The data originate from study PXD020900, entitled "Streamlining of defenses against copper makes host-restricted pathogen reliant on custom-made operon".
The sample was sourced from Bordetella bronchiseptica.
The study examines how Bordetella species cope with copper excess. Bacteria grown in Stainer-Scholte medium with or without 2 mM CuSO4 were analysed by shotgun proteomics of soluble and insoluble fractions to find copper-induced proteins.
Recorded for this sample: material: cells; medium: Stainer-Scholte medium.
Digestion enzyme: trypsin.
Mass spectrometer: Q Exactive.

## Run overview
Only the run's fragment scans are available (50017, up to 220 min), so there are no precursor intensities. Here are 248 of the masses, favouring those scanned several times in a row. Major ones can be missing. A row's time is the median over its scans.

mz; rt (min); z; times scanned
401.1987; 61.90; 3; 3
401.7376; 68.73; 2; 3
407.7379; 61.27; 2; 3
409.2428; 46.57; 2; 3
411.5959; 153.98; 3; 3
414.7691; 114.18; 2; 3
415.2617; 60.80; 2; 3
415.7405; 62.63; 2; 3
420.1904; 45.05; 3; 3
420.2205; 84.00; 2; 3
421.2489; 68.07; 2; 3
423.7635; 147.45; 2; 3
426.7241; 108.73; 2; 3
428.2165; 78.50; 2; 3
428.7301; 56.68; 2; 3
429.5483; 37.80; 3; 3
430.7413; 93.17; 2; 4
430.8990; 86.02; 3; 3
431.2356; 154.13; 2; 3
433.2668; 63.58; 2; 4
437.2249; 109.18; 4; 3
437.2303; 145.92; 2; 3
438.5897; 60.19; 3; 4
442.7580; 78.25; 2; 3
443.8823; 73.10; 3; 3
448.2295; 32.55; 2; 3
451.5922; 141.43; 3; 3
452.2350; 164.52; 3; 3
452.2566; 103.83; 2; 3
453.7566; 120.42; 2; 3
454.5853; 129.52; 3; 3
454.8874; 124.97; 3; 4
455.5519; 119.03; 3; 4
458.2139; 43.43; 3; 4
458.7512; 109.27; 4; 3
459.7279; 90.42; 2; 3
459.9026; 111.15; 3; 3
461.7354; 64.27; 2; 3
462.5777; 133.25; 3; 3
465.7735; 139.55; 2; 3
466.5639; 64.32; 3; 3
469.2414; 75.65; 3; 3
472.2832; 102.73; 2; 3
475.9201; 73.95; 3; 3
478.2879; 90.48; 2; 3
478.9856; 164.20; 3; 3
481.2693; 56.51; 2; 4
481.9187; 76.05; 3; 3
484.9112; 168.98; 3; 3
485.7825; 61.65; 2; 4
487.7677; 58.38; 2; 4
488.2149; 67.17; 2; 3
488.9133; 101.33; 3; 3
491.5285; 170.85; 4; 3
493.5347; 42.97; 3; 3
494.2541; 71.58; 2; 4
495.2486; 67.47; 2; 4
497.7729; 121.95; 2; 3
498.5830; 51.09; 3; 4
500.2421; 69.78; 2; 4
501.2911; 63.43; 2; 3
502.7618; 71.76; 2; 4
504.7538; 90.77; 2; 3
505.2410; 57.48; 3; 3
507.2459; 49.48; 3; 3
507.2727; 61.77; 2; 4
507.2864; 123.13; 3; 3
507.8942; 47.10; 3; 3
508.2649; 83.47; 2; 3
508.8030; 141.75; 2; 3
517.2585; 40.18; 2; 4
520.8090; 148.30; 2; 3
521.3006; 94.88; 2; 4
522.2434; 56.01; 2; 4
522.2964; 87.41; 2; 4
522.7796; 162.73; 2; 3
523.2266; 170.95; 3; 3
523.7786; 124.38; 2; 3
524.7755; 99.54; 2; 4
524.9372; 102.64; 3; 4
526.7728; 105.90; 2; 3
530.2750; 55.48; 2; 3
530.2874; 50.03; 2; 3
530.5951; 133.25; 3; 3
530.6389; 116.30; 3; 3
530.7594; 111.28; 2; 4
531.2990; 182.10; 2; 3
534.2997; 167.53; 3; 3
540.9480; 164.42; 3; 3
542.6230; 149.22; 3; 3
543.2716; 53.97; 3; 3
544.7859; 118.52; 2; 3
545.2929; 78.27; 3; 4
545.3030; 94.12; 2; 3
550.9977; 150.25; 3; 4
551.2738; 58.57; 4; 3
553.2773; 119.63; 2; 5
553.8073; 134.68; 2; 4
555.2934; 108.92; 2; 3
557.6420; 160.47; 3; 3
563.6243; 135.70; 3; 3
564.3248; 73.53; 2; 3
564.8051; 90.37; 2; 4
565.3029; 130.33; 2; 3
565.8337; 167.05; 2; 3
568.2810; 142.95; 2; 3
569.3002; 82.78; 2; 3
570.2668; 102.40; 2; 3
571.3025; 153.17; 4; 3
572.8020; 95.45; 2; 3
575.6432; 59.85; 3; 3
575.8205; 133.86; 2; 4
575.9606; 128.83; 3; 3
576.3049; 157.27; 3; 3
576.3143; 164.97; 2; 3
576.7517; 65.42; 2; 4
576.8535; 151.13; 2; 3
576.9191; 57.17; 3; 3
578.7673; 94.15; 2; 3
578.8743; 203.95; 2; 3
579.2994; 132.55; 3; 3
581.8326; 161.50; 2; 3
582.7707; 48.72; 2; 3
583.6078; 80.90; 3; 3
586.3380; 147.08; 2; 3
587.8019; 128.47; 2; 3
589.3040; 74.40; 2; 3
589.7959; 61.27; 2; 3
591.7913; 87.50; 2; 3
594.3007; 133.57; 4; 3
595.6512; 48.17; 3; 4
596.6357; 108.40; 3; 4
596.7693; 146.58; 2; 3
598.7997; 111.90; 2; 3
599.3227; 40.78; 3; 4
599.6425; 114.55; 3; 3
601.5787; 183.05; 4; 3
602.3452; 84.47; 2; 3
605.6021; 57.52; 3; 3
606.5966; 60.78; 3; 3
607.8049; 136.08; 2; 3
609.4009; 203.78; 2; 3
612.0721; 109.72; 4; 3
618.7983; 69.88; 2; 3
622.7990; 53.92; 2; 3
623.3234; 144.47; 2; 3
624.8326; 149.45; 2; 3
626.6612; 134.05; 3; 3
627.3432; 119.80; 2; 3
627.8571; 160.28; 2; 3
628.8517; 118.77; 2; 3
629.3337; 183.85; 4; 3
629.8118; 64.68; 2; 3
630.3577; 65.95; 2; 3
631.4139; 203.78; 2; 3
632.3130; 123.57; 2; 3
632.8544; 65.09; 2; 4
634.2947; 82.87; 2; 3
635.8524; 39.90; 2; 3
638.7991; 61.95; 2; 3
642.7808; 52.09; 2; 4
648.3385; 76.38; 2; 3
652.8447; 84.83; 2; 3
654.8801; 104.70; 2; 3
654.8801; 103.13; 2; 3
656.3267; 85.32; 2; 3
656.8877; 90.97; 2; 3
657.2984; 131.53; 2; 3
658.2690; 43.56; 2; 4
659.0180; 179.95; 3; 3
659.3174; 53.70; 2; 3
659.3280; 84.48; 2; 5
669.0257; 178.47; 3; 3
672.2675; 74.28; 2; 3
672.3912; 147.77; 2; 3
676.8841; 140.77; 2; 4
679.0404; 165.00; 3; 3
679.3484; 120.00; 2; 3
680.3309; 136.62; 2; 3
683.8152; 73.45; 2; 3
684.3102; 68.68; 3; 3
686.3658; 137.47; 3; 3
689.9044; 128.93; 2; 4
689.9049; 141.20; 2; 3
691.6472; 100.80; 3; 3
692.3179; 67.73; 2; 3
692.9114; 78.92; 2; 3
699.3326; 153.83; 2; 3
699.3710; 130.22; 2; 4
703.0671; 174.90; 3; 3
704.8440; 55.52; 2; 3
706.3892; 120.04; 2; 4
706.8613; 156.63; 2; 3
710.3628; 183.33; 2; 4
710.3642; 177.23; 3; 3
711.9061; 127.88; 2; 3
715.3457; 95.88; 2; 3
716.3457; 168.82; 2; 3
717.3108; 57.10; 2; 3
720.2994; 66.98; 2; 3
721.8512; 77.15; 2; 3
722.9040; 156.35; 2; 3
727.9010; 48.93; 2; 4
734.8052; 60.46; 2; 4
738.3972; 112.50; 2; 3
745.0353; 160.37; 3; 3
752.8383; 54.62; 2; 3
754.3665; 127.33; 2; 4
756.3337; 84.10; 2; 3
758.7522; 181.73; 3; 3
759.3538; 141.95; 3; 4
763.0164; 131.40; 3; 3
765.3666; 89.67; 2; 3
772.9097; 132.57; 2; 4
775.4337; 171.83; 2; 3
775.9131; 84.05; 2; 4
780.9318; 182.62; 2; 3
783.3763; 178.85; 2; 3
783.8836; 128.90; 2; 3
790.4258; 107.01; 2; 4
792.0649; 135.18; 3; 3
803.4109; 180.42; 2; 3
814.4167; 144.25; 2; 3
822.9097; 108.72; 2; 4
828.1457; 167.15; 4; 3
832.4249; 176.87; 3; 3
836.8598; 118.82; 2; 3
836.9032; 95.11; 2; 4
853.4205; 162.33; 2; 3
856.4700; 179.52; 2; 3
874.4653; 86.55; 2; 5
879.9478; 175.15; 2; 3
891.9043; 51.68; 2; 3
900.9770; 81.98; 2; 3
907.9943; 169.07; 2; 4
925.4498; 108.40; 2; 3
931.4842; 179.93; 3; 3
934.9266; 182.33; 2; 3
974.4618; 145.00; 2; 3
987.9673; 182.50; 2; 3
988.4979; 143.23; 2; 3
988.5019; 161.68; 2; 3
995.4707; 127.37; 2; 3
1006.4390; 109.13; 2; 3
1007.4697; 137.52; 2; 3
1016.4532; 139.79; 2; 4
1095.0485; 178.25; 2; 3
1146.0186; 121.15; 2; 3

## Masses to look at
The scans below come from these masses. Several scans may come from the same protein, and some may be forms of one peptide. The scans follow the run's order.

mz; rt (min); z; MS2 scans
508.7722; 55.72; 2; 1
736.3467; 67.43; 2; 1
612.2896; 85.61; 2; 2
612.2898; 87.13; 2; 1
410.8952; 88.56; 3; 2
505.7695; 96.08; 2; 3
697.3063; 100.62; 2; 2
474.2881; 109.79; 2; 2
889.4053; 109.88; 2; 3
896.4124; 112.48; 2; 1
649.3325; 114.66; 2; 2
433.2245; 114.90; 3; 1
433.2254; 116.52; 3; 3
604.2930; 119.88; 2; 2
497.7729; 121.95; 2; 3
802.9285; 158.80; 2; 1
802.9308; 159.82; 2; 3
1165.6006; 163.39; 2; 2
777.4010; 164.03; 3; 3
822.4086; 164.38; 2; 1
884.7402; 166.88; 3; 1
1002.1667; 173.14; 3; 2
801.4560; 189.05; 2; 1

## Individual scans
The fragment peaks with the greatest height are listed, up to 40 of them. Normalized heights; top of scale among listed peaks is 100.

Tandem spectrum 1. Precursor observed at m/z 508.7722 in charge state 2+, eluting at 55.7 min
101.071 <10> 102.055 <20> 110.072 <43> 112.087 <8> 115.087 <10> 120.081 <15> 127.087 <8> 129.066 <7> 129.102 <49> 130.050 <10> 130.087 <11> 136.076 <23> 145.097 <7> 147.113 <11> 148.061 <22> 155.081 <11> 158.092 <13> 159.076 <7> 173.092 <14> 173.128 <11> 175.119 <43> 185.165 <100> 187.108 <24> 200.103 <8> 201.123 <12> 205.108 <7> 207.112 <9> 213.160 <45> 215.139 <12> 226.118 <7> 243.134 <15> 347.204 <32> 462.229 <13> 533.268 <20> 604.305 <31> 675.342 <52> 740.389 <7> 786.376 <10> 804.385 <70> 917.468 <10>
Proposed sequence: VLEAAADTAR
Estimated confidence: 99%
Source protein: Dual-specificity RNA methyltransferase RlmN (rlmN, Q7WHM8)
Ion assignments:
m/z 175.119: y_1
m/z 347.204: y_3
m/z 462.229: y_4
m/z 533.268: y_5
m/z 604.305: y_6
m/z 675.342: y_7
m/z 804.385: y_8
m/z 917.468: y_9
m/z 213.160: b_2
m/z 158.092: y_1-NH3
m/z 786.376: y_8-H2O
m/z 185.165: a_2
m/z 145.097: internal TA-CO
m/z 155.081: internal TA-H2O
m/z 173.092: internal TA
m/z 215.139: internal LE-CO
m/z 243.134: internal LE
m/z 102.055: immonium E
m/z 112.087: immonium R-NH3

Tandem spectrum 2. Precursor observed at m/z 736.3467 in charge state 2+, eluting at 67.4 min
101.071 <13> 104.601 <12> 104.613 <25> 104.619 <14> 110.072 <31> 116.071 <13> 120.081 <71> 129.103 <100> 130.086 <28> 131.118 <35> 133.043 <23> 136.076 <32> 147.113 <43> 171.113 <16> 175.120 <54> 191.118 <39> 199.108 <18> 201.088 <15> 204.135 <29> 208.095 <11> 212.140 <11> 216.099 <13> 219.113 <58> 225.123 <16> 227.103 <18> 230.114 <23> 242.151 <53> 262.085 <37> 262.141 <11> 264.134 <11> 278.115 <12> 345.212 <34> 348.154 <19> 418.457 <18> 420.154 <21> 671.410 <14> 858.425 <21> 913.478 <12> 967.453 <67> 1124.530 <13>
Proposed sequence: none found

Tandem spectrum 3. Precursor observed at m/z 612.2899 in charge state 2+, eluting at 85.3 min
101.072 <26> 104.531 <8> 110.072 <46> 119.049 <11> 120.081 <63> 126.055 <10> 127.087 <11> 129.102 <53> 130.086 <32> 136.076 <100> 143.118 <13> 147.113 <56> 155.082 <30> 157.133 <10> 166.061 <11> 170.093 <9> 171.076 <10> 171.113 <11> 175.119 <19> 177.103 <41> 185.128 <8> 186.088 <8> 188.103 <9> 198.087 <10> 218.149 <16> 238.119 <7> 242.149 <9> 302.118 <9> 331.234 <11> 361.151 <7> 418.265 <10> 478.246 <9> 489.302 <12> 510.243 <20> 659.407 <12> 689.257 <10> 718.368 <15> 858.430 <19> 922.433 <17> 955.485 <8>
Proposed sequence: GFPGM(ox)SGQDLAK
Estimated confidence: 99%
Source protein: Carbamoyl phosphate synthase small chain (carA, A0ABR4R9T1)
Ion assignments:
m/z 147.113: y_1
m/z 218.149: y_2
m/z 331.234: y_3
m/z 718.368: y_7
m/z 922.433: y_9
m/z 510.243: y_10^2+
m/z 129.102: y_1-H2O
m/z 130.086: y_1-NH3
m/z 858.430: y_9-CH4SO
m/z 955.485: y_10-CH4SO
m/z 478.246: y_10-CH4SO^2+
m/z 177.103: a_2
m/z 302.118: internal PGM(ox)
m/z 101.072: immonium Q
m/z 120.081: immonium F

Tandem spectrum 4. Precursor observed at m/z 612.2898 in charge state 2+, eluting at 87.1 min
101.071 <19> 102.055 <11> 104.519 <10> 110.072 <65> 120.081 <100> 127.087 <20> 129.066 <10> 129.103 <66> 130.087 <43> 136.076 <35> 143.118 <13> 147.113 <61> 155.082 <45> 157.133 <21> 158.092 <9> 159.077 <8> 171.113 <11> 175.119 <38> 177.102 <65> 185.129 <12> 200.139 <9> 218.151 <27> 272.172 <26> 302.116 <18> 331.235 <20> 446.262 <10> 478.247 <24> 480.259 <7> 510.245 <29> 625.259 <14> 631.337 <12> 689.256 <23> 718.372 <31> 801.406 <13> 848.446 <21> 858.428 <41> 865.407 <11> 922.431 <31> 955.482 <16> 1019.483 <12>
Same precursor as scan 3, but 2 min later. Shared peaks include scan 3's y_1, y_2, y_3, y_7, y_9 and y_10^2+.
Proposed sequence: GFPGM(ox)SGQDLAK
Estimated confidence: 99%
Source protein: Carbamoyl phosphate synthase small chain (carA, A0ABR4R9T1)
Ion assignments:
m/z 147.113: y_1
m/z 218.151: y_2
m/z 331.235: y_3
m/z 446.262: y_4
m/z 631.337: y_6
m/z 718.372: y_7
m/z 865.407: y_8
m/z 922.431: y_9
m/z 1019.483: y_10
m/z 510.245: y_10^2+
m/z 129.103: y_1-H2O
m/z 130.087: y_1-NH3
m/z 200.139: y_2-H2O
m/z 801.406: y_8-CH4SO
m/z 858.428: y_9-CH4SO
m/z 955.482: y_10-CH4SO
m/z 478.247: y_10-CH4SO^2+
m/z 177.102: a_2
m/z 127.087: internal PG-CO
m/z 155.082: internal PG
m/z 157.133: internal LA-CO
m/z 185.129: internal LA
m/z 302.116: internal PGM(ox)
m/z 101.071: immonium Q
m/z 120.081: immonium F

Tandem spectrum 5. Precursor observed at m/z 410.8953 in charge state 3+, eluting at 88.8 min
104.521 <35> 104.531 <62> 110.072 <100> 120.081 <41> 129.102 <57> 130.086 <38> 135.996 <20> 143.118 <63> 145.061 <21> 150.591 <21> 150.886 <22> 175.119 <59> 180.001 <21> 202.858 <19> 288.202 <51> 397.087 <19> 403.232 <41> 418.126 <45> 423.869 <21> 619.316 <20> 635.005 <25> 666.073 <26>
Proposed sequence: DGRPVFRDLR
Estimated confidence: 65%
Source protein: Dihydrodipicolinate reductase domain protein (L490_0179, A0ABR4RL45), if the peptide is right
Ion assignments:
m/z 175.119: y_1
m/z 288.202: y_2
m/z 403.232: y_3
m/z 145.061: a_2
m/z 120.081: immonium F

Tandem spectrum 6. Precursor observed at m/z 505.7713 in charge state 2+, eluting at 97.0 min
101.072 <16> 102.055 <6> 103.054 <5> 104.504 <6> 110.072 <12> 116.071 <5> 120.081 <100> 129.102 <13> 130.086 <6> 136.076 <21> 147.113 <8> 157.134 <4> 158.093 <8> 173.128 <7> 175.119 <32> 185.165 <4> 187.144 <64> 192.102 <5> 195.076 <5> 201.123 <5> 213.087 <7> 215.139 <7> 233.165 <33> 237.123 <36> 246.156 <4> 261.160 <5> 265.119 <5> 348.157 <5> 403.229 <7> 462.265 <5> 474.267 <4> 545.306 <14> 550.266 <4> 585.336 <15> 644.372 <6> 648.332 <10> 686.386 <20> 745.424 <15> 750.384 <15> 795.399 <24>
Proposed sequence: TYTVAALDR picked at isotope +1
Estimated confidence: 90%
Alternative assignments: FISLM(ox)AGQK (10%)
Ion assignments (top candidate):
m/z 175.119: y_1
m/z 403.229: y_3
m/z 474.267: y_4
m/z 545.306: y_5
m/z 644.372: y_6
m/z 745.424: y_7
m/z 265.119: b_2
m/z 158.093: y_1-NH3
m/z 348.157: b_3-H2O
m/z 237.123: a_2
m/z 136.076: immonium Y

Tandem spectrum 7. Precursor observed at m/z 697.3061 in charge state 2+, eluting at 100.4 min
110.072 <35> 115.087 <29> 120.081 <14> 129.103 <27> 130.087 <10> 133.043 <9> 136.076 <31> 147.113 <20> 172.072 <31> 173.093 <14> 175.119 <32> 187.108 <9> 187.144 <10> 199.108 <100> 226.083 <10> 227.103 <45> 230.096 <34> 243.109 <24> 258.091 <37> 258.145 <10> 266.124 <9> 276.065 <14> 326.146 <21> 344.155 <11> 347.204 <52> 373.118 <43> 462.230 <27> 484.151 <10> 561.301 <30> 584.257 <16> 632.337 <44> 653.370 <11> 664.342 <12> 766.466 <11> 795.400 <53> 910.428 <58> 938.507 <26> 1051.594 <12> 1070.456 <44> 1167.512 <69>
Proposed sequence: PEPC(cam)DYAVDATR
Estimated confidence: 99%
Source protein: Carbamoyl phosphate synthase small chain (carA, A0ABR4R9T1)
Ion assignments:
m/z 175.119: y_1
m/z 347.204: y_3
m/z 462.230: y_4
m/z 561.301: y_5
m/z 632.337: y_6
m/z 795.400: y_7
m/z 910.428: y_8
m/z 1070.456: y_9
m/z 1167.512: y_10
m/z 584.257: y_10^2+
m/z 227.103: b_2
m/z 199.108: a_2
m/z 173.093: internal AT
m/z 230.096: internal PC(cam)-CO
m/z 258.091: internal PC(cam)
m/z 276.065: internal C(cam)D
m/z 373.118: internal PC(cam)D
m/z 133.043: immonium C(cam)
m/z 136.076: immonium Y

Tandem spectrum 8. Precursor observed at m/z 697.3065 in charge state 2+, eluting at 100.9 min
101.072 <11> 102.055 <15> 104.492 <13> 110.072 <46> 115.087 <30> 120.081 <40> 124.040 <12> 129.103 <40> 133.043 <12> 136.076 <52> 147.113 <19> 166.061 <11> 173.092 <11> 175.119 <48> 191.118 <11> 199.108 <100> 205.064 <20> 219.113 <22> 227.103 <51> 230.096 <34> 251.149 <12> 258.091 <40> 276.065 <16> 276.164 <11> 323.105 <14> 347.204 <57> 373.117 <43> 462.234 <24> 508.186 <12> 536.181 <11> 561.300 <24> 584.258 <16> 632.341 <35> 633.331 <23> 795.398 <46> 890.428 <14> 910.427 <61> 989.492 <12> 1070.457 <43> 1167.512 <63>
The same precursor as scan 7. Shared peaks include that scan's y_4, y_5, y_6, y_7, y_8, y_9, y_10 and y_10^2+.
Proposed sequence: PEPC(cam)DYAVDATR
Estimated confidence: 99%
Source protein: Carbamoyl phosphate synthase small chain (carA, A0ABR4R9T1)
Ion assignments:
m/z 175.119: y_1
m/z 276.164: y_2
m/z 347.204: y_3
m/z 462.234: y_4
m/z 561.300: y_5
m/z 632.341: y_6
m/z 795.398: y_7
m/z 910.427: y_8
m/z 1070.457: y_9
m/z 1167.512: y_10
m/z 584.258: y_10^2+
m/z 227.103: b_2
m/z 199.108: a_2
m/z 173.092: internal AT
m/z 230.096: internal PC(cam)-CO
m/z 258.091: internal PC(cam)
m/z 276.065: internal C(cam)D
m/z 373.117: internal PC(cam)D
m/z 536.181: internal PC(cam)DY
m/z 102.055: immonium E
m/z 133.043: immonium C(cam)
m/z 136.076: immonium Y

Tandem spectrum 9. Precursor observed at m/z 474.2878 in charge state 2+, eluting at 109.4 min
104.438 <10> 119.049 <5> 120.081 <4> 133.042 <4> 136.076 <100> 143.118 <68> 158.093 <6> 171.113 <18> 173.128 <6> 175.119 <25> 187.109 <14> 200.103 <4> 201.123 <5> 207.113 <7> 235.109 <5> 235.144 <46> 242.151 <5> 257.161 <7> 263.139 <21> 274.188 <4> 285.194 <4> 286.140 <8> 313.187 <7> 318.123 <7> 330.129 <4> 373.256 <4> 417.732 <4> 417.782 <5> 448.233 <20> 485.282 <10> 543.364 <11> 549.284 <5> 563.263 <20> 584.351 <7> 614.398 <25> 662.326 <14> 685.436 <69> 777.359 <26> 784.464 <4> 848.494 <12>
Proposed sequence: VYAAGLVVR
Estimated confidence: 99%
Source protein: Carbamoyl phosphate synthase small chain (carA, A0ABR4R9T1)
Ion assignments:
m/z 175.119: y_1
m/z 274.188: y_2
m/z 373.256: y_3
m/z 543.364: y_5
m/z 614.398: y_6
m/z 685.436: y_7
m/z 848.494: y_8
m/z 263.139: b_2
m/z 158.093: y_1-NH3
m/z 257.161: y_2-NH3
m/z 235.144: a_2
m/z 200.103: internal AAG
m/z 207.113: internal YA-CO
m/z 235.109: internal YA
m/z 242.151: internal AGL
m/z 313.187: internal AAGL
m/z 136.076: immonium Y
Probably co-isolated: GLDVDLC(cam)R, charge 2, m/z 474.24; its peaks: b_2 171.113, b_3 286.140, y_3 448.233, y_4 563.263, y_5 662.326, y_6 777.359

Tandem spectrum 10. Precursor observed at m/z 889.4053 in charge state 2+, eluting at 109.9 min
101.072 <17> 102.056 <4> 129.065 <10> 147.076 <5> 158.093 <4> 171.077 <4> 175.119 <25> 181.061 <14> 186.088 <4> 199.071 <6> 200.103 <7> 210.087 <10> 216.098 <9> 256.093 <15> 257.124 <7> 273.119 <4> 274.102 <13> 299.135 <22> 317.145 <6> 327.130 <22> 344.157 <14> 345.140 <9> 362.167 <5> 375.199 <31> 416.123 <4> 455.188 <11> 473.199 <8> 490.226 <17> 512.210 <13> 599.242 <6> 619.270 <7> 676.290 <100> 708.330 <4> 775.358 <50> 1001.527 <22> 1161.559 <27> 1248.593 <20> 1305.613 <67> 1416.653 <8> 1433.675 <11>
Proposed sequence: ESGAQGSC(cam)ILVGEDAER
Estimated confidence: 99%
Source protein: Carbamoyl phosphate synthase small chain (carA, A0ABR4R9T1)
Ion assignments:
m/z 175.119: y_1
m/z 375.199: y_3
m/z 490.226: y_4
m/z 619.270: y_5
m/z 676.290: y_6
m/z 775.358: y_7
m/z 1001.527: y_9
m/z 1161.559: y_10
m/z 1248.593: y_11
m/z 1305.613: y_12
m/z 1433.675: y_13
m/z 274.102: b_3
m/z 345.140: b_4
m/z 473.199: b_5
m/z 158.093: y_1-NH3
m/z 1416.653: y_13-NH3
m/z 708.330: y_13-H2O^2+
m/z 199.071: b_2-H2O
m/z 256.093: b_3-H2O
m/z 327.130: b_4-H2O
m/z 455.188: b_5-H2O
m/z 512.210: b_6-H2O
m/z 599.242: b_7-H2O
m/z 102.056: a_1
m/z 317.145: a_4
m/z 129.065: internal GA
m/z 186.088: internal QG
m/z 200.103: internal AQ
m/z 216.098: internal SGA
m/z 257.124: internal GAQ
m/z 273.119: internal QGS
m/z 344.157: internal SGAQ
m/z 101.072: immonium Q

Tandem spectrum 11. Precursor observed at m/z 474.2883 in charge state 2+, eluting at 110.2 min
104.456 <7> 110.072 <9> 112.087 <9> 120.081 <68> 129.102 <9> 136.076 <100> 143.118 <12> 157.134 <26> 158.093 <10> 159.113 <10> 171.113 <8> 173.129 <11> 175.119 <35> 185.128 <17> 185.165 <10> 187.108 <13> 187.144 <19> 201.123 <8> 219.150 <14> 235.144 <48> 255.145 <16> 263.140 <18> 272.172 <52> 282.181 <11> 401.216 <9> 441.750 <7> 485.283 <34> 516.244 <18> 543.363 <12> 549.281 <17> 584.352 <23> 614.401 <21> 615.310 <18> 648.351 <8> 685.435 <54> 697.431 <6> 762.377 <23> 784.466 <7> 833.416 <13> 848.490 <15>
The same precursor as scan 9. Shared peaks include that scan's b_2, y_1, y_5, y_6 and y_7.
Proposed sequence: VYAAGLVVR
Estimated confidence: 99%
Source protein: Carbamoyl phosphate synthase small chain (carA, A0ABR4R9T1)
Ion assignments:
m/z 175.119: y_1
m/z 543.363: y_5
m/z 614.401: y_6
m/z 685.435: y_7
m/z 263.140: b_2
m/z 158.093: y_1-NH3
m/z 235.144: a_2
m/z 112.087: immonium R-NH3
m/z 136.076: immonium Y
Probably co-isolated: LAFVDEPR, charge 2, m/z 473.75; its peaks: b_2 185.128, y_2 272.172, y_3 401.216, y_4 516.244, y_5 615.310, y_6 762.377, y_7 833.416

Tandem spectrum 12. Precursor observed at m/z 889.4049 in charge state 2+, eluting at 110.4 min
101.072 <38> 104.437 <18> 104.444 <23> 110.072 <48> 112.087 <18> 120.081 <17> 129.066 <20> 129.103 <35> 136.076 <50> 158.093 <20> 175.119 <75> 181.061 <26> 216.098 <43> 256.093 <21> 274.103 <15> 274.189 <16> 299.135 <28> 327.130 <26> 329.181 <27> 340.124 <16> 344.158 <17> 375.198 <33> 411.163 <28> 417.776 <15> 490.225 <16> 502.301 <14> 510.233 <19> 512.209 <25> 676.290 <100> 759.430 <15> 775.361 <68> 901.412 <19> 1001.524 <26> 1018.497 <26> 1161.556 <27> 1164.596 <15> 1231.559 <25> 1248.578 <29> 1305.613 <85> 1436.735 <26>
Same precursor as scan 10. The peaks in common include that scan's y_3, y_4, y_6, y_7, y_9, y_10, y_11 and y_12.
Proposed sequence: ESGAQGSC(cam)ILVGEDAER
Estimated confidence: 99%
Source protein: Carbamoyl phosphate synthase small chain (carA, A0ABR4R9T1)
Ion assignments:
m/z 175.119: y_1
m/z 375.198: y_3
m/z 490.225: y_4
m/z 676.290: y_6
m/z 775.361: y_7
m/z 1001.524: y_9
m/z 1161.556: y_10
m/z 1248.578: y_11
m/z 1305.613: y_12
m/z 274.103: b_3
m/z 158.093: y_1-NH3
m/z 1231.559: y_11-NH3
m/z 256.093: b_3-H2O
m/z 327.130: b_4-H2O
m/z 512.209: b_6-H2O
m/z 129.066: internal GA
m/z 216.098: internal SGA
m/z 344.158: internal SGAQ
m/z 101.072: immonium Q
m/z 112.087: immonium R-NH3

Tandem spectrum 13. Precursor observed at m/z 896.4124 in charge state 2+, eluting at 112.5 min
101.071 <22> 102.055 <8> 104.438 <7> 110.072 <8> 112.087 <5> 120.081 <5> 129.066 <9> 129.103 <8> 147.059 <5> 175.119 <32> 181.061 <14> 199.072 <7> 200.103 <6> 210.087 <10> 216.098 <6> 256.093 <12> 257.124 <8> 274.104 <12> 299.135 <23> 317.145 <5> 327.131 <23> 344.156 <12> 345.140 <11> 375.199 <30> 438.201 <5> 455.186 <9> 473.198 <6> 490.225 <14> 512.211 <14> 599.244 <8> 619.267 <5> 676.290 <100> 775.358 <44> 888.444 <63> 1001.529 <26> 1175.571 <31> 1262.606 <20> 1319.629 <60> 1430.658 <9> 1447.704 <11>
Against scan 10, this peptide measures about 14.01 Da heavier. Shared peaks include that scan's b_5, y_1, y_3, y_4, y_5, y_6, y_7 and y_9. Moved by the same mass: that scan's y_10 to 1175.571, y_11 to 1262.606, y_12 to 1319.629.
Proposed sequence: ESGAQGSC(pam)ILVGEDAER
Estimated confidence: 90%
Source protein: Carbamoyl phosphate synthase small chain (carA, A0ABR4R9T1)
Ion assignments:
m/z 175.119: y_1
m/z 375.199: y_3
m/z 490.225: y_4
m/z 619.267: y_5
m/z 676.290: y_6
m/z 775.358: y_7
m/z 888.444: y_8
m/z 1001.529: y_9
m/z 1175.571: y_10
m/z 1262.606: y_11
m/z 1319.629: y_12
m/z 274.104: b_3
m/z 345.140: b_4
m/z 473.198: b_5
m/z 1430.658: y_13-NH3
m/z 199.072: b_2-H2O
m/z 256.093: b_3-H2O
m/z 327.131: b_4-H2O
m/z 455.186: b_5-H2O
m/z 512.211: b_6-H2O
m/z 599.244: b_7-H2O
m/z 102.055: a_1
m/z 317.145: a_4
m/z 129.066: internal GA
m/z 200.103: internal AQ
m/z 216.098: internal SGA
m/z 257.124: internal GAQ
m/z 344.156: internal SGAQ
m/z 101.071: immonium Q
m/z 112.087: immonium R-NH3

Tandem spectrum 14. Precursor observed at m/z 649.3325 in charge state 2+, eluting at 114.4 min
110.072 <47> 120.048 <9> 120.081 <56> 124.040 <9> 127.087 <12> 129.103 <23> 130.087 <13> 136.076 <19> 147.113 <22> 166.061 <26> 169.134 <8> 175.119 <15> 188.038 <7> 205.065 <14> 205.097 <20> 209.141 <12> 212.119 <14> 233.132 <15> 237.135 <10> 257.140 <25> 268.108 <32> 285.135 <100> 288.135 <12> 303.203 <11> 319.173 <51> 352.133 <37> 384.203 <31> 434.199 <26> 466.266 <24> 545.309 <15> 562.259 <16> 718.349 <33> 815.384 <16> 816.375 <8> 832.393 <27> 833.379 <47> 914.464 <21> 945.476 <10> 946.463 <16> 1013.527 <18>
Proposed sequence: FHVVAYDYGVK
Estimated confidence: 99%
Source protein: Carbamoyl phosphate synthase small chain (carA, A0ABR4R9T1)
Ion assignments:
m/z 147.113: y_1
m/z 303.203: y_3
m/z 466.266: y_4
m/z 914.464: y_8
m/z 1013.527: y_9
m/z 285.135: b_2
m/z 384.203: b_3
m/z 832.393: b_7
m/z 129.103: y_1-H2O
m/z 130.087: y_1-NH3
m/z 257.140: a_2
m/z 209.141: internal HV-CO
m/z 237.135: internal HV
m/z 110.072: immonium H
m/z 120.081: immonium F
m/z 136.076: immonium Y

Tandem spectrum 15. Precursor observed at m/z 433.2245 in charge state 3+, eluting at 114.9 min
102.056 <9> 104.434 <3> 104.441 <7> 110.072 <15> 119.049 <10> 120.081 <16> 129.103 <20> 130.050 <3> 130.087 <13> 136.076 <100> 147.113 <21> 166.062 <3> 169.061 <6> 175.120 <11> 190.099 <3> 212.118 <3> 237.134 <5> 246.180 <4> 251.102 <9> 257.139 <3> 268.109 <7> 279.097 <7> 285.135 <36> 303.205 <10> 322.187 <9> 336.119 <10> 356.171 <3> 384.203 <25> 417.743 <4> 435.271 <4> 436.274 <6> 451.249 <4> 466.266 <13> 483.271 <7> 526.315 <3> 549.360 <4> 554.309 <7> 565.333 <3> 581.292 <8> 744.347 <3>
The same neutral mass as scan 14, in a different charge state. Shared peaks include scan 14's b_2, b_3, y_1, y_3 and y_4.
Proposed sequence: FHVVAYDYGVK
Estimated confidence: 99%
Source protein: Carbamoyl phosphate synthase small chain (carA, A0ABR4R9T1)
Ion assignments:
m/z 147.113: y_1
m/z 246.180: y_2
m/z 303.205: y_3
m/z 466.266: y_4
m/z 581.292: y_5
m/z 285.135: b_2
m/z 384.203: b_3
m/z 483.271: b_4
m/z 554.309: b_5
m/z 129.103: y_1-H2O
m/z 130.087: y_1-NH3
m/z 257.139: a_2
m/z 526.315: a_5
m/z 237.134: internal HV
m/z 251.102: internal YD-CO
m/z 279.097: internal YD
m/z 336.119: internal DYG
m/z 110.072: immonium H
m/z 120.081: immonium F
m/z 136.076: immonium Y

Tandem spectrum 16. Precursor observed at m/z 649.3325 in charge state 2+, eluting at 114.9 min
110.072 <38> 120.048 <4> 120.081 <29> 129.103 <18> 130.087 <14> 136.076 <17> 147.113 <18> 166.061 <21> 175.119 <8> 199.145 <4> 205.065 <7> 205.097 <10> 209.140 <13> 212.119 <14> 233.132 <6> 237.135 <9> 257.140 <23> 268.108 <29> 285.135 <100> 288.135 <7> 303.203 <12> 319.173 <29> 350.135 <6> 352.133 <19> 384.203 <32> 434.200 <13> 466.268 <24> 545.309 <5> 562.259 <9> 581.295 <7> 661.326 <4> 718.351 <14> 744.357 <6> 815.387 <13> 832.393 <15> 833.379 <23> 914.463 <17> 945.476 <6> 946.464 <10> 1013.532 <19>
Same precursor as scan 14. Shared peaks include scan 14's b_2, b_3, b_7, y_1, y_3, y_4, y_8 and y_9.
Proposed sequence: FHVVAYDYGVK
Estimated confidence: 99%
Source protein: Carbamoyl phosphate synthase small chain (carA, A0ABR4R9T1)
Ion assignments:
m/z 147.113: y_1
m/z 303.203: y_3
m/z 466.268: y_4
m/z 581.295: y_5
m/z 744.357: y_6
m/z 815.387: y_7
m/z 914.463: y_8
m/z 1013.532: y_9
m/z 285.135: b_2
m/z 384.203: b_3
m/z 832.393: b_7
m/z 129.103: y_1-H2O
m/z 130.087: y_1-NH3
m/z 257.140: a_2
m/z 199.145: internal VV
m/z 209.140: internal HV-CO
m/z 237.135: internal HV
m/z 350.135: internal AYD
m/z 110.072: immonium H
m/z 120.081: immonium F
m/z 136.076: immonium Y

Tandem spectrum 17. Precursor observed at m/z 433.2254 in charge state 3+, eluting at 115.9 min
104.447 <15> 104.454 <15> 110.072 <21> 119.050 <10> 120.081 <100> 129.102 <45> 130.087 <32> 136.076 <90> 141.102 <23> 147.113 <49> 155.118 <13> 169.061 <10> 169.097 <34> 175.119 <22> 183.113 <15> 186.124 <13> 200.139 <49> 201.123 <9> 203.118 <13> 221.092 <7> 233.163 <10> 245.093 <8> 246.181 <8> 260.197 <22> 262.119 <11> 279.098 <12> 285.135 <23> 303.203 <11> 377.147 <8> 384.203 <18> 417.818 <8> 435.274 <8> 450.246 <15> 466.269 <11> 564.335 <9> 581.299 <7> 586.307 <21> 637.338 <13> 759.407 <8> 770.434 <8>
The same precursor as scan 15. The peaks in common include that scan's b_2, b_3, y_1, y_2, y_3, y_4 and y_5.
Proposed sequence: FHVVAYDYGVK
Estimated confidence: 99%
Source protein: Carbamoyl phosphate synthase small chain (carA, A0ABR4R9T1)
Ion assignments:
m/z 147.113: y_1
m/z 246.181: y_2
m/z 303.203: y_3
m/z 466.269: y_4
m/z 581.299: y_5
m/z 285.135: b_2
m/z 384.203: b_3
m/z 129.102: y_1-H2O
m/z 130.087: y_1-NH3
m/z 221.092: internal YG
m/z 279.098: internal YD
m/z 110.072: immonium H
m/z 120.081: immonium F
m/z 136.076: immonium Y

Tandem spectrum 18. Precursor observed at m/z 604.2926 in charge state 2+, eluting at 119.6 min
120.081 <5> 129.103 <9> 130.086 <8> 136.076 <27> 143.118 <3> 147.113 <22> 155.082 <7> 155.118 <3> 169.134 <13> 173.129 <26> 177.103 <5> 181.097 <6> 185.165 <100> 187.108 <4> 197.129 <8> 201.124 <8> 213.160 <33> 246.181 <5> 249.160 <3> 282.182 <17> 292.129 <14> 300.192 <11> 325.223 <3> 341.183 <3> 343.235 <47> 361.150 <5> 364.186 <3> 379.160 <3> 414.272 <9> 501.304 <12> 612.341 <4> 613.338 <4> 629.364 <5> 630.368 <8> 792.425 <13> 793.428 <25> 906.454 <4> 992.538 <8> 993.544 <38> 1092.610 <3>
Proposed sequence: GFPGMSGQDLAK
Estimated confidence: 60%
Source protein: Carbamoyl phosphate synthase small chain (carA, A0ABR4R9T1), if the peptide is right
Ion assignments:
m/z 147.113: y_1
m/z 129.103: y_1-H2O
m/z 130.086: y_1-NH3
m/z 201.124: y_2-NH3
m/z 613.338: y_6-H2O
m/z 177.103: a_2
m/z 120.081: immonium F
Probably co-isolated: LVSIYQSAPVK, charge 2, m/z 602.85; its peaks: b_2 213.160, y_2 246.181, b_3 300.192, y_3 343.235, y_4 414.272, y_5 501.304, y_6 629.364, y_7 792.425, y_9 992.538

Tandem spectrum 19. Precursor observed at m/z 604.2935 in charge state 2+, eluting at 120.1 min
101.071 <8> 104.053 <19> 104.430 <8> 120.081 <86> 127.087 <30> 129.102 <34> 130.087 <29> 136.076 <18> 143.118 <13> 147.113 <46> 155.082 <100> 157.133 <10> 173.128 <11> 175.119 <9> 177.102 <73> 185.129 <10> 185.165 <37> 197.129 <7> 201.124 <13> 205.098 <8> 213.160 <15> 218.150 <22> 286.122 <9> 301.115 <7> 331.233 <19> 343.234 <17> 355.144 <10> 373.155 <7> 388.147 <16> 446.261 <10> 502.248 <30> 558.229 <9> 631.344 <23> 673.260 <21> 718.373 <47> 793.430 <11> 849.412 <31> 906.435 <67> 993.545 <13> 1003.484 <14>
Against scan 4, this peptide measures about 15.99 Da lighter. Recurring here: scan 4's y_1, y_2, y_3, y_4, y_6 and y_7. Shifted by that mass, divided by the ion's charge: scan 4's y_8 to 849.412, y_9 to 906.435, y_10 to 1003.484, y_10^2+ to 502.248.
Proposed sequence: GFPGMSGQDLAK
Estimated confidence: 99%
Source protein: Carbamoyl phosphate synthase small chain (carA, A0ABR4R9T1)
Ion assignments:
m/z 147.113: y_1
m/z 218.150: y_2
m/z 331.233: y_3
m/z 446.261: y_4
m/z 631.344: y_6
m/z 718.373: y_7
m/z 849.412: y_8
m/z 906.435: y_9
m/z 1003.484: y_10
m/z 502.248: y_10^2+
m/z 205.098: b_2
m/z 129.102: y_1-H2O
m/z 130.087: y_1-NH3
m/z 201.124: y_2-NH3
m/z 177.102: a_2
m/z 127.087: internal PG-CO
m/z 155.082: internal PG
m/z 157.133: internal LA-CO
m/z 185.129: internal LA
m/z 286.122: internal PGM
m/z 301.115: internal GQD
m/z 373.155: internal PGMS
m/z 388.147: internal SGQD
m/z 101.071: immonium Q
m/z 104.053: immonium M
m/z 120.081: immonium F

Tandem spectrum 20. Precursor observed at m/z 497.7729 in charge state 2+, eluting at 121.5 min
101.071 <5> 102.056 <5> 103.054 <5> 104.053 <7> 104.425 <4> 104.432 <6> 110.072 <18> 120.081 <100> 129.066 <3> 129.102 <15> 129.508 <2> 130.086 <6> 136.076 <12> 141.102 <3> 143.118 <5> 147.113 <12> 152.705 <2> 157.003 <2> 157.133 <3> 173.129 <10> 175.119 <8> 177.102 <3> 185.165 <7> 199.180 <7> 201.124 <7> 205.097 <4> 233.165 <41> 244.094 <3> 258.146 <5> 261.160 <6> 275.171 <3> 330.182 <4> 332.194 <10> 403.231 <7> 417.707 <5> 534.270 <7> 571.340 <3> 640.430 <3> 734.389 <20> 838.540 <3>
Proposed sequence: FISLMAGQK
Estimated confidence: 99%
Source protein: Carbamoyl phosphate synthase small chain (carA, A0ABR4R9T1)
Ion assignments:
m/z 147.113: y_1
m/z 275.171: y_2
m/z 332.194: y_3
m/z 403.231: y_4
m/z 534.270: y_5
m/z 734.389: y_7
m/z 261.160: b_2
m/z 129.102: y_1-H2O
m/z 130.086: y_1-NH3
m/z 258.146: y_2-NH3
m/z 330.182: b_3-H2O
m/z 233.165: a_2
m/z 129.066: internal AG
m/z 173.129: internal IS-CO
m/z 201.124: internal IS
m/z 101.071: immonium Q
m/z 104.053: immonium M
m/z 120.081: immonium F

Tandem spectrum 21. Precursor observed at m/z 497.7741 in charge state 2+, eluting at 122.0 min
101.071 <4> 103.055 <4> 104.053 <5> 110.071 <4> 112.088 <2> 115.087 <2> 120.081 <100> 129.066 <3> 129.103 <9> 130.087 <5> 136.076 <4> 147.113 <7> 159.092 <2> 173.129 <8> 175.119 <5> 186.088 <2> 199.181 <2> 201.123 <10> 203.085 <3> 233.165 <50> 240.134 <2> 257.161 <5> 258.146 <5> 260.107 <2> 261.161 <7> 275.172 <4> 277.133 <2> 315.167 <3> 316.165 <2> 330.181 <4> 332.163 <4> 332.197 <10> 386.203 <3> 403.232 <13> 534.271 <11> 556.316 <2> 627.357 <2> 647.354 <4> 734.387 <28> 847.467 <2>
The same precursor as scan 20. Recurring here: scan 20's b_2, y_1, y_2, y_3, y_4, y_5 and y_7.
Proposed sequence: FISLMAGQK
Estimated confidence: 99%
Source protein: Carbamoyl phosphate synthase small chain (carA, A0ABR4R9T1)
Ion assignments:
m/z 147.113: y_1
m/z 275.172: y_2
m/z 332.197: y_3
m/z 403.232: y_4
m/z 534.271: y_5
m/z 647.354: y_6
m/z 734.387: y_7
m/z 847.467: y_8
m/z 261.161: b_2
m/z 129.103: y_1-H2O
m/z 130.087: y_1-NH3
m/z 257.161: y_2-H2O
m/z 258.146: y_2-NH3
m/z 315.167: y_3-NH3
m/z 386.203: y_4-NH3
m/z 330.181: b_3-H2O
m/z 233.165: a_2
m/z 129.066: internal AG
m/z 173.129: internal IS-CO
m/z 186.088: internal GQ
m/z 201.123: internal IS
m/z 203.085: internal MA
m/z 260.107: internal MAG
m/z 332.163: internal SLM
m/z 101.071: immonium Q
m/z 104.053: immonium M
m/z 120.081: immonium F

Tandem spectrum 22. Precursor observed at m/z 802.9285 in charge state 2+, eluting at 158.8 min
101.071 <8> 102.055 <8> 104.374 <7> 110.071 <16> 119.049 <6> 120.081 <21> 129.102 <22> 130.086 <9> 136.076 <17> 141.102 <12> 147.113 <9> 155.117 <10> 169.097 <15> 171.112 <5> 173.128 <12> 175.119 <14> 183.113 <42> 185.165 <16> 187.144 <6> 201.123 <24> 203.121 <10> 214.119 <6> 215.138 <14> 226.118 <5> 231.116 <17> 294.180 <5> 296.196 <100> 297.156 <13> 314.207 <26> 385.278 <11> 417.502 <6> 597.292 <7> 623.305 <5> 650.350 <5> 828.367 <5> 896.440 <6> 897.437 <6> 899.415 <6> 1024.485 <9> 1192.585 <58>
Proposed sequence: VTLVPAQTTAEEAFK
Estimated confidence: 99%
Source protein: Carbamoyl phosphate synthase small chain (carA, A0ABR4R9T1)
Ion assignments:
m/z 147.113: y_1
m/z 294.180: y_2
m/z 623.305: y_5
m/z 896.440: y_8
m/z 1024.485: y_9
m/z 1192.585: y_11
m/z 201.123: b_2
m/z 314.207: b_3
m/z 129.102: y_1-H2O
m/z 130.086: y_1-NH3
m/z 183.113: b_2-H2O
m/z 296.196: b_3-H2O
m/z 173.128: a_2
m/z 141.102: internal PA-CO
m/z 169.097: internal PA
m/z 187.144: internal TL-CO
m/z 215.138: internal TL
m/z 297.156: internal PAQ
m/z 101.071: immonium Q
m/z 102.055: immonium E
m/z 120.081: immonium F
m/z 897.437: y_8 M+1

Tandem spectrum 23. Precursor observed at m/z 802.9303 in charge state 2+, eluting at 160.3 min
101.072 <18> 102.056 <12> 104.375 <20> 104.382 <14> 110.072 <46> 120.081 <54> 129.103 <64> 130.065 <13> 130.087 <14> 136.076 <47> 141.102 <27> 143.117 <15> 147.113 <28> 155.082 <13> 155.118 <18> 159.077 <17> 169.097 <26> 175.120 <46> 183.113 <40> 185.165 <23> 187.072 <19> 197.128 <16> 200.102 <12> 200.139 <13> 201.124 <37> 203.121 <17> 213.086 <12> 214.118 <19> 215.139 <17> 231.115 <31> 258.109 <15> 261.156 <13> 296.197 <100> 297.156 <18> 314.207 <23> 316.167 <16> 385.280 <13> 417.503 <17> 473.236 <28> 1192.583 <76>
Same precursor as scan 22, but 2 min later. Recurring here: scan 22's b_2, b_3, y_1 and y_11.
Proposed sequence: VTLVPAQTTAEEAFK
Estimated confidence: 90%
Source protein: Carbamoyl phosphate synthase small chain (carA, A0ABR4R9T1)
Ion assignments:
m/z 147.113: y_1
m/z 1192.583: y_11
m/z 201.124: b_2
m/z 314.207: b_3
m/z 129.103: y_1-H2O
m/z 130.087: y_1-NH3
m/z 183.113: b_2-H2O
m/z 296.197: b_3-H2O
m/z 297.156: internal PAQ
m/z 101.072: immonium Q
m/z 102.056: immonium E
m/z 120.081: immonium F

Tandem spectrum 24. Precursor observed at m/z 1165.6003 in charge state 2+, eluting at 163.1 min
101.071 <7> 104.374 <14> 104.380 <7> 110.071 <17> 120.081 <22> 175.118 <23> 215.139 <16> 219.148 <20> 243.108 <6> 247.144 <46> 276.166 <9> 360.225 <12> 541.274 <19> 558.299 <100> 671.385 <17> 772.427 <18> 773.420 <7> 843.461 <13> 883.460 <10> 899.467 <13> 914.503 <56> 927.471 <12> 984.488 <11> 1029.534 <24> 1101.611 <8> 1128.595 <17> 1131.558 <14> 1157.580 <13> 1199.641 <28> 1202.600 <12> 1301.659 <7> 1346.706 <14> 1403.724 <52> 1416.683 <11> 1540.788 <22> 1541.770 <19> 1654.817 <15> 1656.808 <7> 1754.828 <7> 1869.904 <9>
Proposed sequence: VFITSQNHGFAVDAATLPANTR
Estimated confidence: 99%
Source protein: Carbamoyl phosphate synthase small chain (carA, A0ABR4R9T1)
Ion assignments:
m/z 175.118: y_1
m/z 276.166: y_2
m/z 558.299: y_5
m/z 671.385: y_6
m/z 772.427: y_7
m/z 843.461: y_8
m/z 914.503: y_9
m/z 1029.534: y_10
m/z 1128.595: y_11
m/z 1199.641: y_12
m/z 1346.706: y_13
m/z 1403.724: y_14
m/z 1540.788: y_15
m/z 1654.817: y_16
m/z 1869.904: y_18
m/z 247.144: b_2
m/z 360.225: b_3
m/z 927.471: b_8
m/z 984.488: b_9
m/z 1131.558: b_10
m/z 1202.600: b_11
m/z 1301.659: b_12
m/z 1416.683: b_13
m/z 541.274: y_5-NH3
m/z 219.148: a_2
m/z 899.467: a_8
m/z 215.139: internal IT
m/z 243.108: internal QN
m/z 101.071: immonium Q
m/z 110.071: immonium H
m/z 120.081: immonium F

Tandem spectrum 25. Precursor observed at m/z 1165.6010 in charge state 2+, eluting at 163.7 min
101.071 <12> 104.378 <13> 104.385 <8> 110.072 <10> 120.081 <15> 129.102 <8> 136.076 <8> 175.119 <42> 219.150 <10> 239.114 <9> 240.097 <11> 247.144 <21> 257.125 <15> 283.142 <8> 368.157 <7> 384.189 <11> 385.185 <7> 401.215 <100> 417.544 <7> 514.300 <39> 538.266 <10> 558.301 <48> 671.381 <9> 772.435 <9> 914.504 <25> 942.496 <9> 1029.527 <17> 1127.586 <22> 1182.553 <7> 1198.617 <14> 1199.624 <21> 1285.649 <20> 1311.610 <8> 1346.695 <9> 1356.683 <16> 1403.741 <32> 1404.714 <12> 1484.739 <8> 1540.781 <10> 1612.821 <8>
The same precursor as scan 24. Shared peaks include that scan's y_6, y_7, y_9, y_10, y_12, y_13, y_14 and y_15.
Proposed sequence: VFITSQNHGFAVDAATLPANTR
Estimated confidence: 99%
Source protein: Carbamoyl phosphate synthase small chain (carA, A0ABR4R9T1)
Ion assignments:
m/z 175.119: y_1
m/z 558.301: y_5
m/z 671.381: y_6
m/z 772.435: y_7
m/z 914.504: y_9
m/z 1029.527: y_10
m/z 1199.624: y_12
m/z 1346.695: y_13
m/z 1403.741: y_14
m/z 1540.781: y_15
m/z 247.144: b_2
m/z 219.150: a_2
m/z 283.142: internal PAN
m/z 384.189: internal PANT
m/z 101.071: immonium Q
m/z 110.072: immonium H
m/z 120.081: immonium F

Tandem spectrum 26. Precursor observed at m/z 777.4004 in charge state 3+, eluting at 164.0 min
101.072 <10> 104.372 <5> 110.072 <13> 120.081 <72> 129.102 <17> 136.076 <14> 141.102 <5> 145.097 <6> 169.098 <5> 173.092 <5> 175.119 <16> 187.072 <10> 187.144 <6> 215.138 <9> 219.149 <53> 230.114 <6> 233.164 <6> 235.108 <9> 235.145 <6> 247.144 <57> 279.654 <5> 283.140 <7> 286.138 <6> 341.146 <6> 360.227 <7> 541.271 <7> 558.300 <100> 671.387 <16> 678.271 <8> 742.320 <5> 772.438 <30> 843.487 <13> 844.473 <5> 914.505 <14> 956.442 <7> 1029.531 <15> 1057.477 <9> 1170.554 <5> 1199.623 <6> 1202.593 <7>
Same neutral mass as scan 24, in a different charge state. The peaks in common include scan 24's b_11, y_1, y_5, y_6, y_7, y_9, y_10 and y_12.
Proposed sequence: VFITSQNHGFAVDAATLPANTR
Estimated confidence: 90%
Source protein: Carbamoyl phosphate synthase small chain (carA, A0ABR4R9T1)
Ion assignments:
m/z 175.119: y_1
m/z 558.300: y_5
m/z 279.654: y_5^2+
m/z 671.387: y_6
m/z 772.438: y_7
m/z 914.505: y_9
m/z 1029.531: y_10
m/z 1199.623: y_12
m/z 247.144: b_2
m/z 360.227: b_3
m/z 1202.593: b_11
m/z 541.271: y_5-NH3
m/z 219.149: a_2
m/z 141.102: internal PA-CO
m/z 145.097: internal AT-CO
m/z 169.098: internal PA
m/z 173.092: internal AT
m/z 187.072: internal DA
m/z 187.144: internal IT-CO
m/z 215.138: internal IT
m/z 283.140: internal PAN
m/z 286.138: internal AVD
m/z 101.072: immonium Q
m/z 110.072: immonium H
m/z 120.081: immonium F

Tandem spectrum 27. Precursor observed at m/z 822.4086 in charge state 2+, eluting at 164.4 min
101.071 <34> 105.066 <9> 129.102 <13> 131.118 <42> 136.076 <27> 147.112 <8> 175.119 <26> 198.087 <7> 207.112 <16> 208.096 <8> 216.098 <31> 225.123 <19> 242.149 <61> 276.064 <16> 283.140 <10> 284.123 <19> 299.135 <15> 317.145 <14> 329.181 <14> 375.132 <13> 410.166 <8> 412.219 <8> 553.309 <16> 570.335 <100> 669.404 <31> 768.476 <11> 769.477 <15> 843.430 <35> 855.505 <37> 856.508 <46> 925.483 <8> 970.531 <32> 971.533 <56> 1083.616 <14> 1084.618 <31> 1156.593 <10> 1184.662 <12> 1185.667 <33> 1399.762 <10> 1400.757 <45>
Proposed sequence: DC(cam)VIEALPVNTEQR
Estimated confidence: 90%
Source protein: Dual-specificity RNA methyltransferase RlmN (rlmN, Q7WHM8)
Ion assignments:
m/z 175.119: y_1
m/z 843.430: y_7
m/z 1156.593: y_10
m/z 276.064: b_2
m/z 375.132: b_3
m/z 101.071: immonium Q
Probably co-isolated: IQSQTLDSVVPANLR, charge 2, m/z 820.95; its peaks: b_2 242.149, b_3 329.181, y_5 570.335, y_6 669.404, y_7 768.476, y_8 855.505, y_9 970.531, y_10 1083.616, y_11 1184.662

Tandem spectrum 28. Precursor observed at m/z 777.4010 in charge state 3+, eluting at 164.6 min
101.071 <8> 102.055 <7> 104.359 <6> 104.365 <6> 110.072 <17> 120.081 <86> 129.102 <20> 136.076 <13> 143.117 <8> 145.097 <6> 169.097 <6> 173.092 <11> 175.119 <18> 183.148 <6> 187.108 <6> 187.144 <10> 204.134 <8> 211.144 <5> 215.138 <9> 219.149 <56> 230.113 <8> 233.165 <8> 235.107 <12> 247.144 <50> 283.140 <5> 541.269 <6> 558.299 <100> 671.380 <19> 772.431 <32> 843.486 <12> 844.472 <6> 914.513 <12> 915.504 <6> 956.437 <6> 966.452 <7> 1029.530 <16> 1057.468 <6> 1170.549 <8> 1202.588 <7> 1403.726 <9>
The same precursor as scan 26. The peaks in common include that scan's b_2, b_11, y_1, y_5, y_6, y_7, y_9 and y_10.
Proposed sequence: VFITSQNHGFAVDAATLPANTR
Estimated confidence: 90%
Source protein: Carbamoyl phosphate synthase small chain (carA, A0ABR4R9T1)
Ion assignments:
m/z 175.119: y_1
m/z 558.299: y_5
m/z 671.380: y_6
m/z 772.431: y_7
m/z 914.513: y_9
m/z 1029.530: y_10
m/z 1403.726: y_14
m/z 247.144: b_2
m/z 1202.588: b_11
m/z 541.269: y_5-NH3
m/z 219.149: a_2
m/z 145.097: internal AT-CO
m/z 169.097: internal PA
m/z 173.092: internal AT
m/z 183.148: internal LP-CO
m/z 187.144: internal IT-CO
m/z 211.144: internal LP
m/z 215.138: internal IT
m/z 283.140: internal PAN
m/z 101.071: immonium Q
m/z 110.072: immonium H
m/z 120.081: immonium F

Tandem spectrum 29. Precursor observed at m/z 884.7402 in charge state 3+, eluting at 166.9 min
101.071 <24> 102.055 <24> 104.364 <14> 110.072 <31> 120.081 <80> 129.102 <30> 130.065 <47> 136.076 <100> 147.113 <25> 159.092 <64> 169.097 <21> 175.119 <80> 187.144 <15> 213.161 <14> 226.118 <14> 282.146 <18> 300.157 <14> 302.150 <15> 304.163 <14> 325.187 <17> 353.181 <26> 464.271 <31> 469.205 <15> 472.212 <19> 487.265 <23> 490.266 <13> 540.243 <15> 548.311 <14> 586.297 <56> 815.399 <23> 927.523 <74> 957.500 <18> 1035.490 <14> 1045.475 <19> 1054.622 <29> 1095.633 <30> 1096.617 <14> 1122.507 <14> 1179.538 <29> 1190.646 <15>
Proposed sequence: ERADWTQGTWELGSGYTQPAQDR
Estimated confidence: 90%
Source protein: Carbamoyl phosphate synthase small chain (carA, A0ABR4R9T1)
Ion assignments:
m/z 175.119: y_1
m/z 586.297: y_5
m/z 815.399: y_7
m/z 1035.490: y_9
m/z 1122.507: y_10
m/z 1179.538: y_11
m/z 472.212: b_4
m/z 1045.475: b_9
m/z 102.055: a_1
m/z 282.146: internal ELG-H2O
m/z 300.157: internal ELG
m/z 101.071: immonium Q
m/z 136.076: immonium Y
m/z 159.092: immonium W

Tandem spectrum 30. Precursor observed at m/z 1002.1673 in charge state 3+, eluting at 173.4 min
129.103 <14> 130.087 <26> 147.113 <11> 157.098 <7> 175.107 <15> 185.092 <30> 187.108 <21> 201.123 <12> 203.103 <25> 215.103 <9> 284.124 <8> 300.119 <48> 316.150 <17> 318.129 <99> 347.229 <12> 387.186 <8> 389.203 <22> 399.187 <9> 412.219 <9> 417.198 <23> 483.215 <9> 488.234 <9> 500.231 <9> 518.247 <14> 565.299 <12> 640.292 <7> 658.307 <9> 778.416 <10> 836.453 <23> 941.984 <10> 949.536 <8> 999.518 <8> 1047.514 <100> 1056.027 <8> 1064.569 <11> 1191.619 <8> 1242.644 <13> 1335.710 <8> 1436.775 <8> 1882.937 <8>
Proposed sequence: none found

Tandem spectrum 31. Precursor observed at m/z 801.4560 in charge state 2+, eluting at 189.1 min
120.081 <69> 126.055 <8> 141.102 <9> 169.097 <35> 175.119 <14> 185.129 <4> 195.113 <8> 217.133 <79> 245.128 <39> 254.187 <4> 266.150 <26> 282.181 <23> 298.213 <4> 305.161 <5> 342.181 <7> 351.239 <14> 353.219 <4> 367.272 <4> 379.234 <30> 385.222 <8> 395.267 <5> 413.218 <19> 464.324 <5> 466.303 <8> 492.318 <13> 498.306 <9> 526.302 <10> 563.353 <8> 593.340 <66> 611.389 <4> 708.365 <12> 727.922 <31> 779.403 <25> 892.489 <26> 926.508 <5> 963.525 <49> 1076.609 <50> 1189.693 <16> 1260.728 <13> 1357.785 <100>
Proposed sequence: FPPAILALADGTIFR
Estimated confidence: 99%
Source protein: Carbamoyl phosphate synthase small chain (carA, A0ABR4R9T1)
Ion assignments:
m/z 175.119: y_1
m/z 593.340: y_5
m/z 708.365: y_6
m/z 779.403: y_7
m/z 892.489: y_8
m/z 963.525: y_9
m/z 1076.609: y_10
m/z 1189.693: y_11
m/z 1260.728: y_12
m/z 1357.785: y_13
m/z 727.922: y_14^2+
m/z 245.128: b_2
m/z 342.181: b_3
m/z 413.218: b_4
m/z 526.302: b_5
m/z 305.161: y_2-NH3
m/z 217.133: a_2
m/z 385.222: a_4
m/z 498.306: a_5
m/z 141.102: internal PA-CO
m/z 169.097: internal PA
m/z 185.129: internal AI
m/z 195.113: internal PP
m/z 266.150: internal PPA
m/z 282.181: internal PAI
m/z 298.213: internal AIL
m/z 379.234: internal PPAI
m/z 395.267: internal PAIL
m/z 466.303: internal PAILA
m/z 492.318: internal PPAIL
m/z 563.353: internal PPAILA
m/z 120.081: immonium F

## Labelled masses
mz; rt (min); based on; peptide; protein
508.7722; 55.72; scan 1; VLEAAADTAR; rlmN
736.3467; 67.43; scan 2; unknown; -
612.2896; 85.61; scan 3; GFPGM(ox)SGQDLAK; carA
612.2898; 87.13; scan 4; GFPGM(ox)SGQDLAK; carA
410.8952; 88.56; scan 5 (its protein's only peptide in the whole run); DGRPVFRDLR (uncertain); Dihydrodipicolinate reductase domain protein (A0ABR4RL45), if the peptide is right (rests on one peptide)
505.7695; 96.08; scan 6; TYTVAALDR picked at isotope +1; -
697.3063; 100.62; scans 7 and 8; PEPC(cam)DYAVDATR; carA
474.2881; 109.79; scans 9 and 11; VYAAGLVVR; carA
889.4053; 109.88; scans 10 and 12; ESGAQGSC(cam)ILVGEDAER; carA
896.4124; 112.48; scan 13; ESGAQGSC(pam)ILVGEDAER; carA
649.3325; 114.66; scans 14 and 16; FHVVAYDYGVK; carA
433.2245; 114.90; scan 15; FHVVAYDYGVK; carA
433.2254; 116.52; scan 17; FHVVAYDYGVK; carA
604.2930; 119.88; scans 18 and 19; GFPGMSGQDLAK; carA
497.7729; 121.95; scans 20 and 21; FISLMAGQK; carA
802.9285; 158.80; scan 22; VTLVPAQTTAEEAFK; carA
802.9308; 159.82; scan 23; VTLVPAQTTAEEAFK; carA
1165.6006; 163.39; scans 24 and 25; VFITSQNHGFAVDAATLPANTR; carA
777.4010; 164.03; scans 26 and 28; VFITSQNHGFAVDAATLPANTR; carA
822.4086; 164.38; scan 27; DC(cam)VIEALPVNTEQR; rlmN
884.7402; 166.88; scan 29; ERADWTQGTWELGSGYTQPAQDR; carA
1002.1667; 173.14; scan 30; unknown; -
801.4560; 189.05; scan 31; FPPAILALADGTIFR; carA

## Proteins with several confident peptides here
- Scans 1 and 27: 2 peptides of Dual-specificity RNA methyltransferase RlmN (rlmN, Q7WHM8). These scans cover residues 63-76 and 148-157 of its 382 residues.
- Scans 3, 4, 7, 8, 9, 10, 11, 12, 13, 14, 15, 16, 17, 19, 20, 21, 22, 23, 24, 25, 26, 28, 29 and 31: 10 peptides of Carbamoyl phosphate synthase small chain (carA, A0ABR4R9T1). These scans cover residues 13-27, 86-94, 135-151, 158-169, 175-208, 222-236, 251-262, 311-332 and 376-384 of its 384 residues. Scan 18 may belong here too.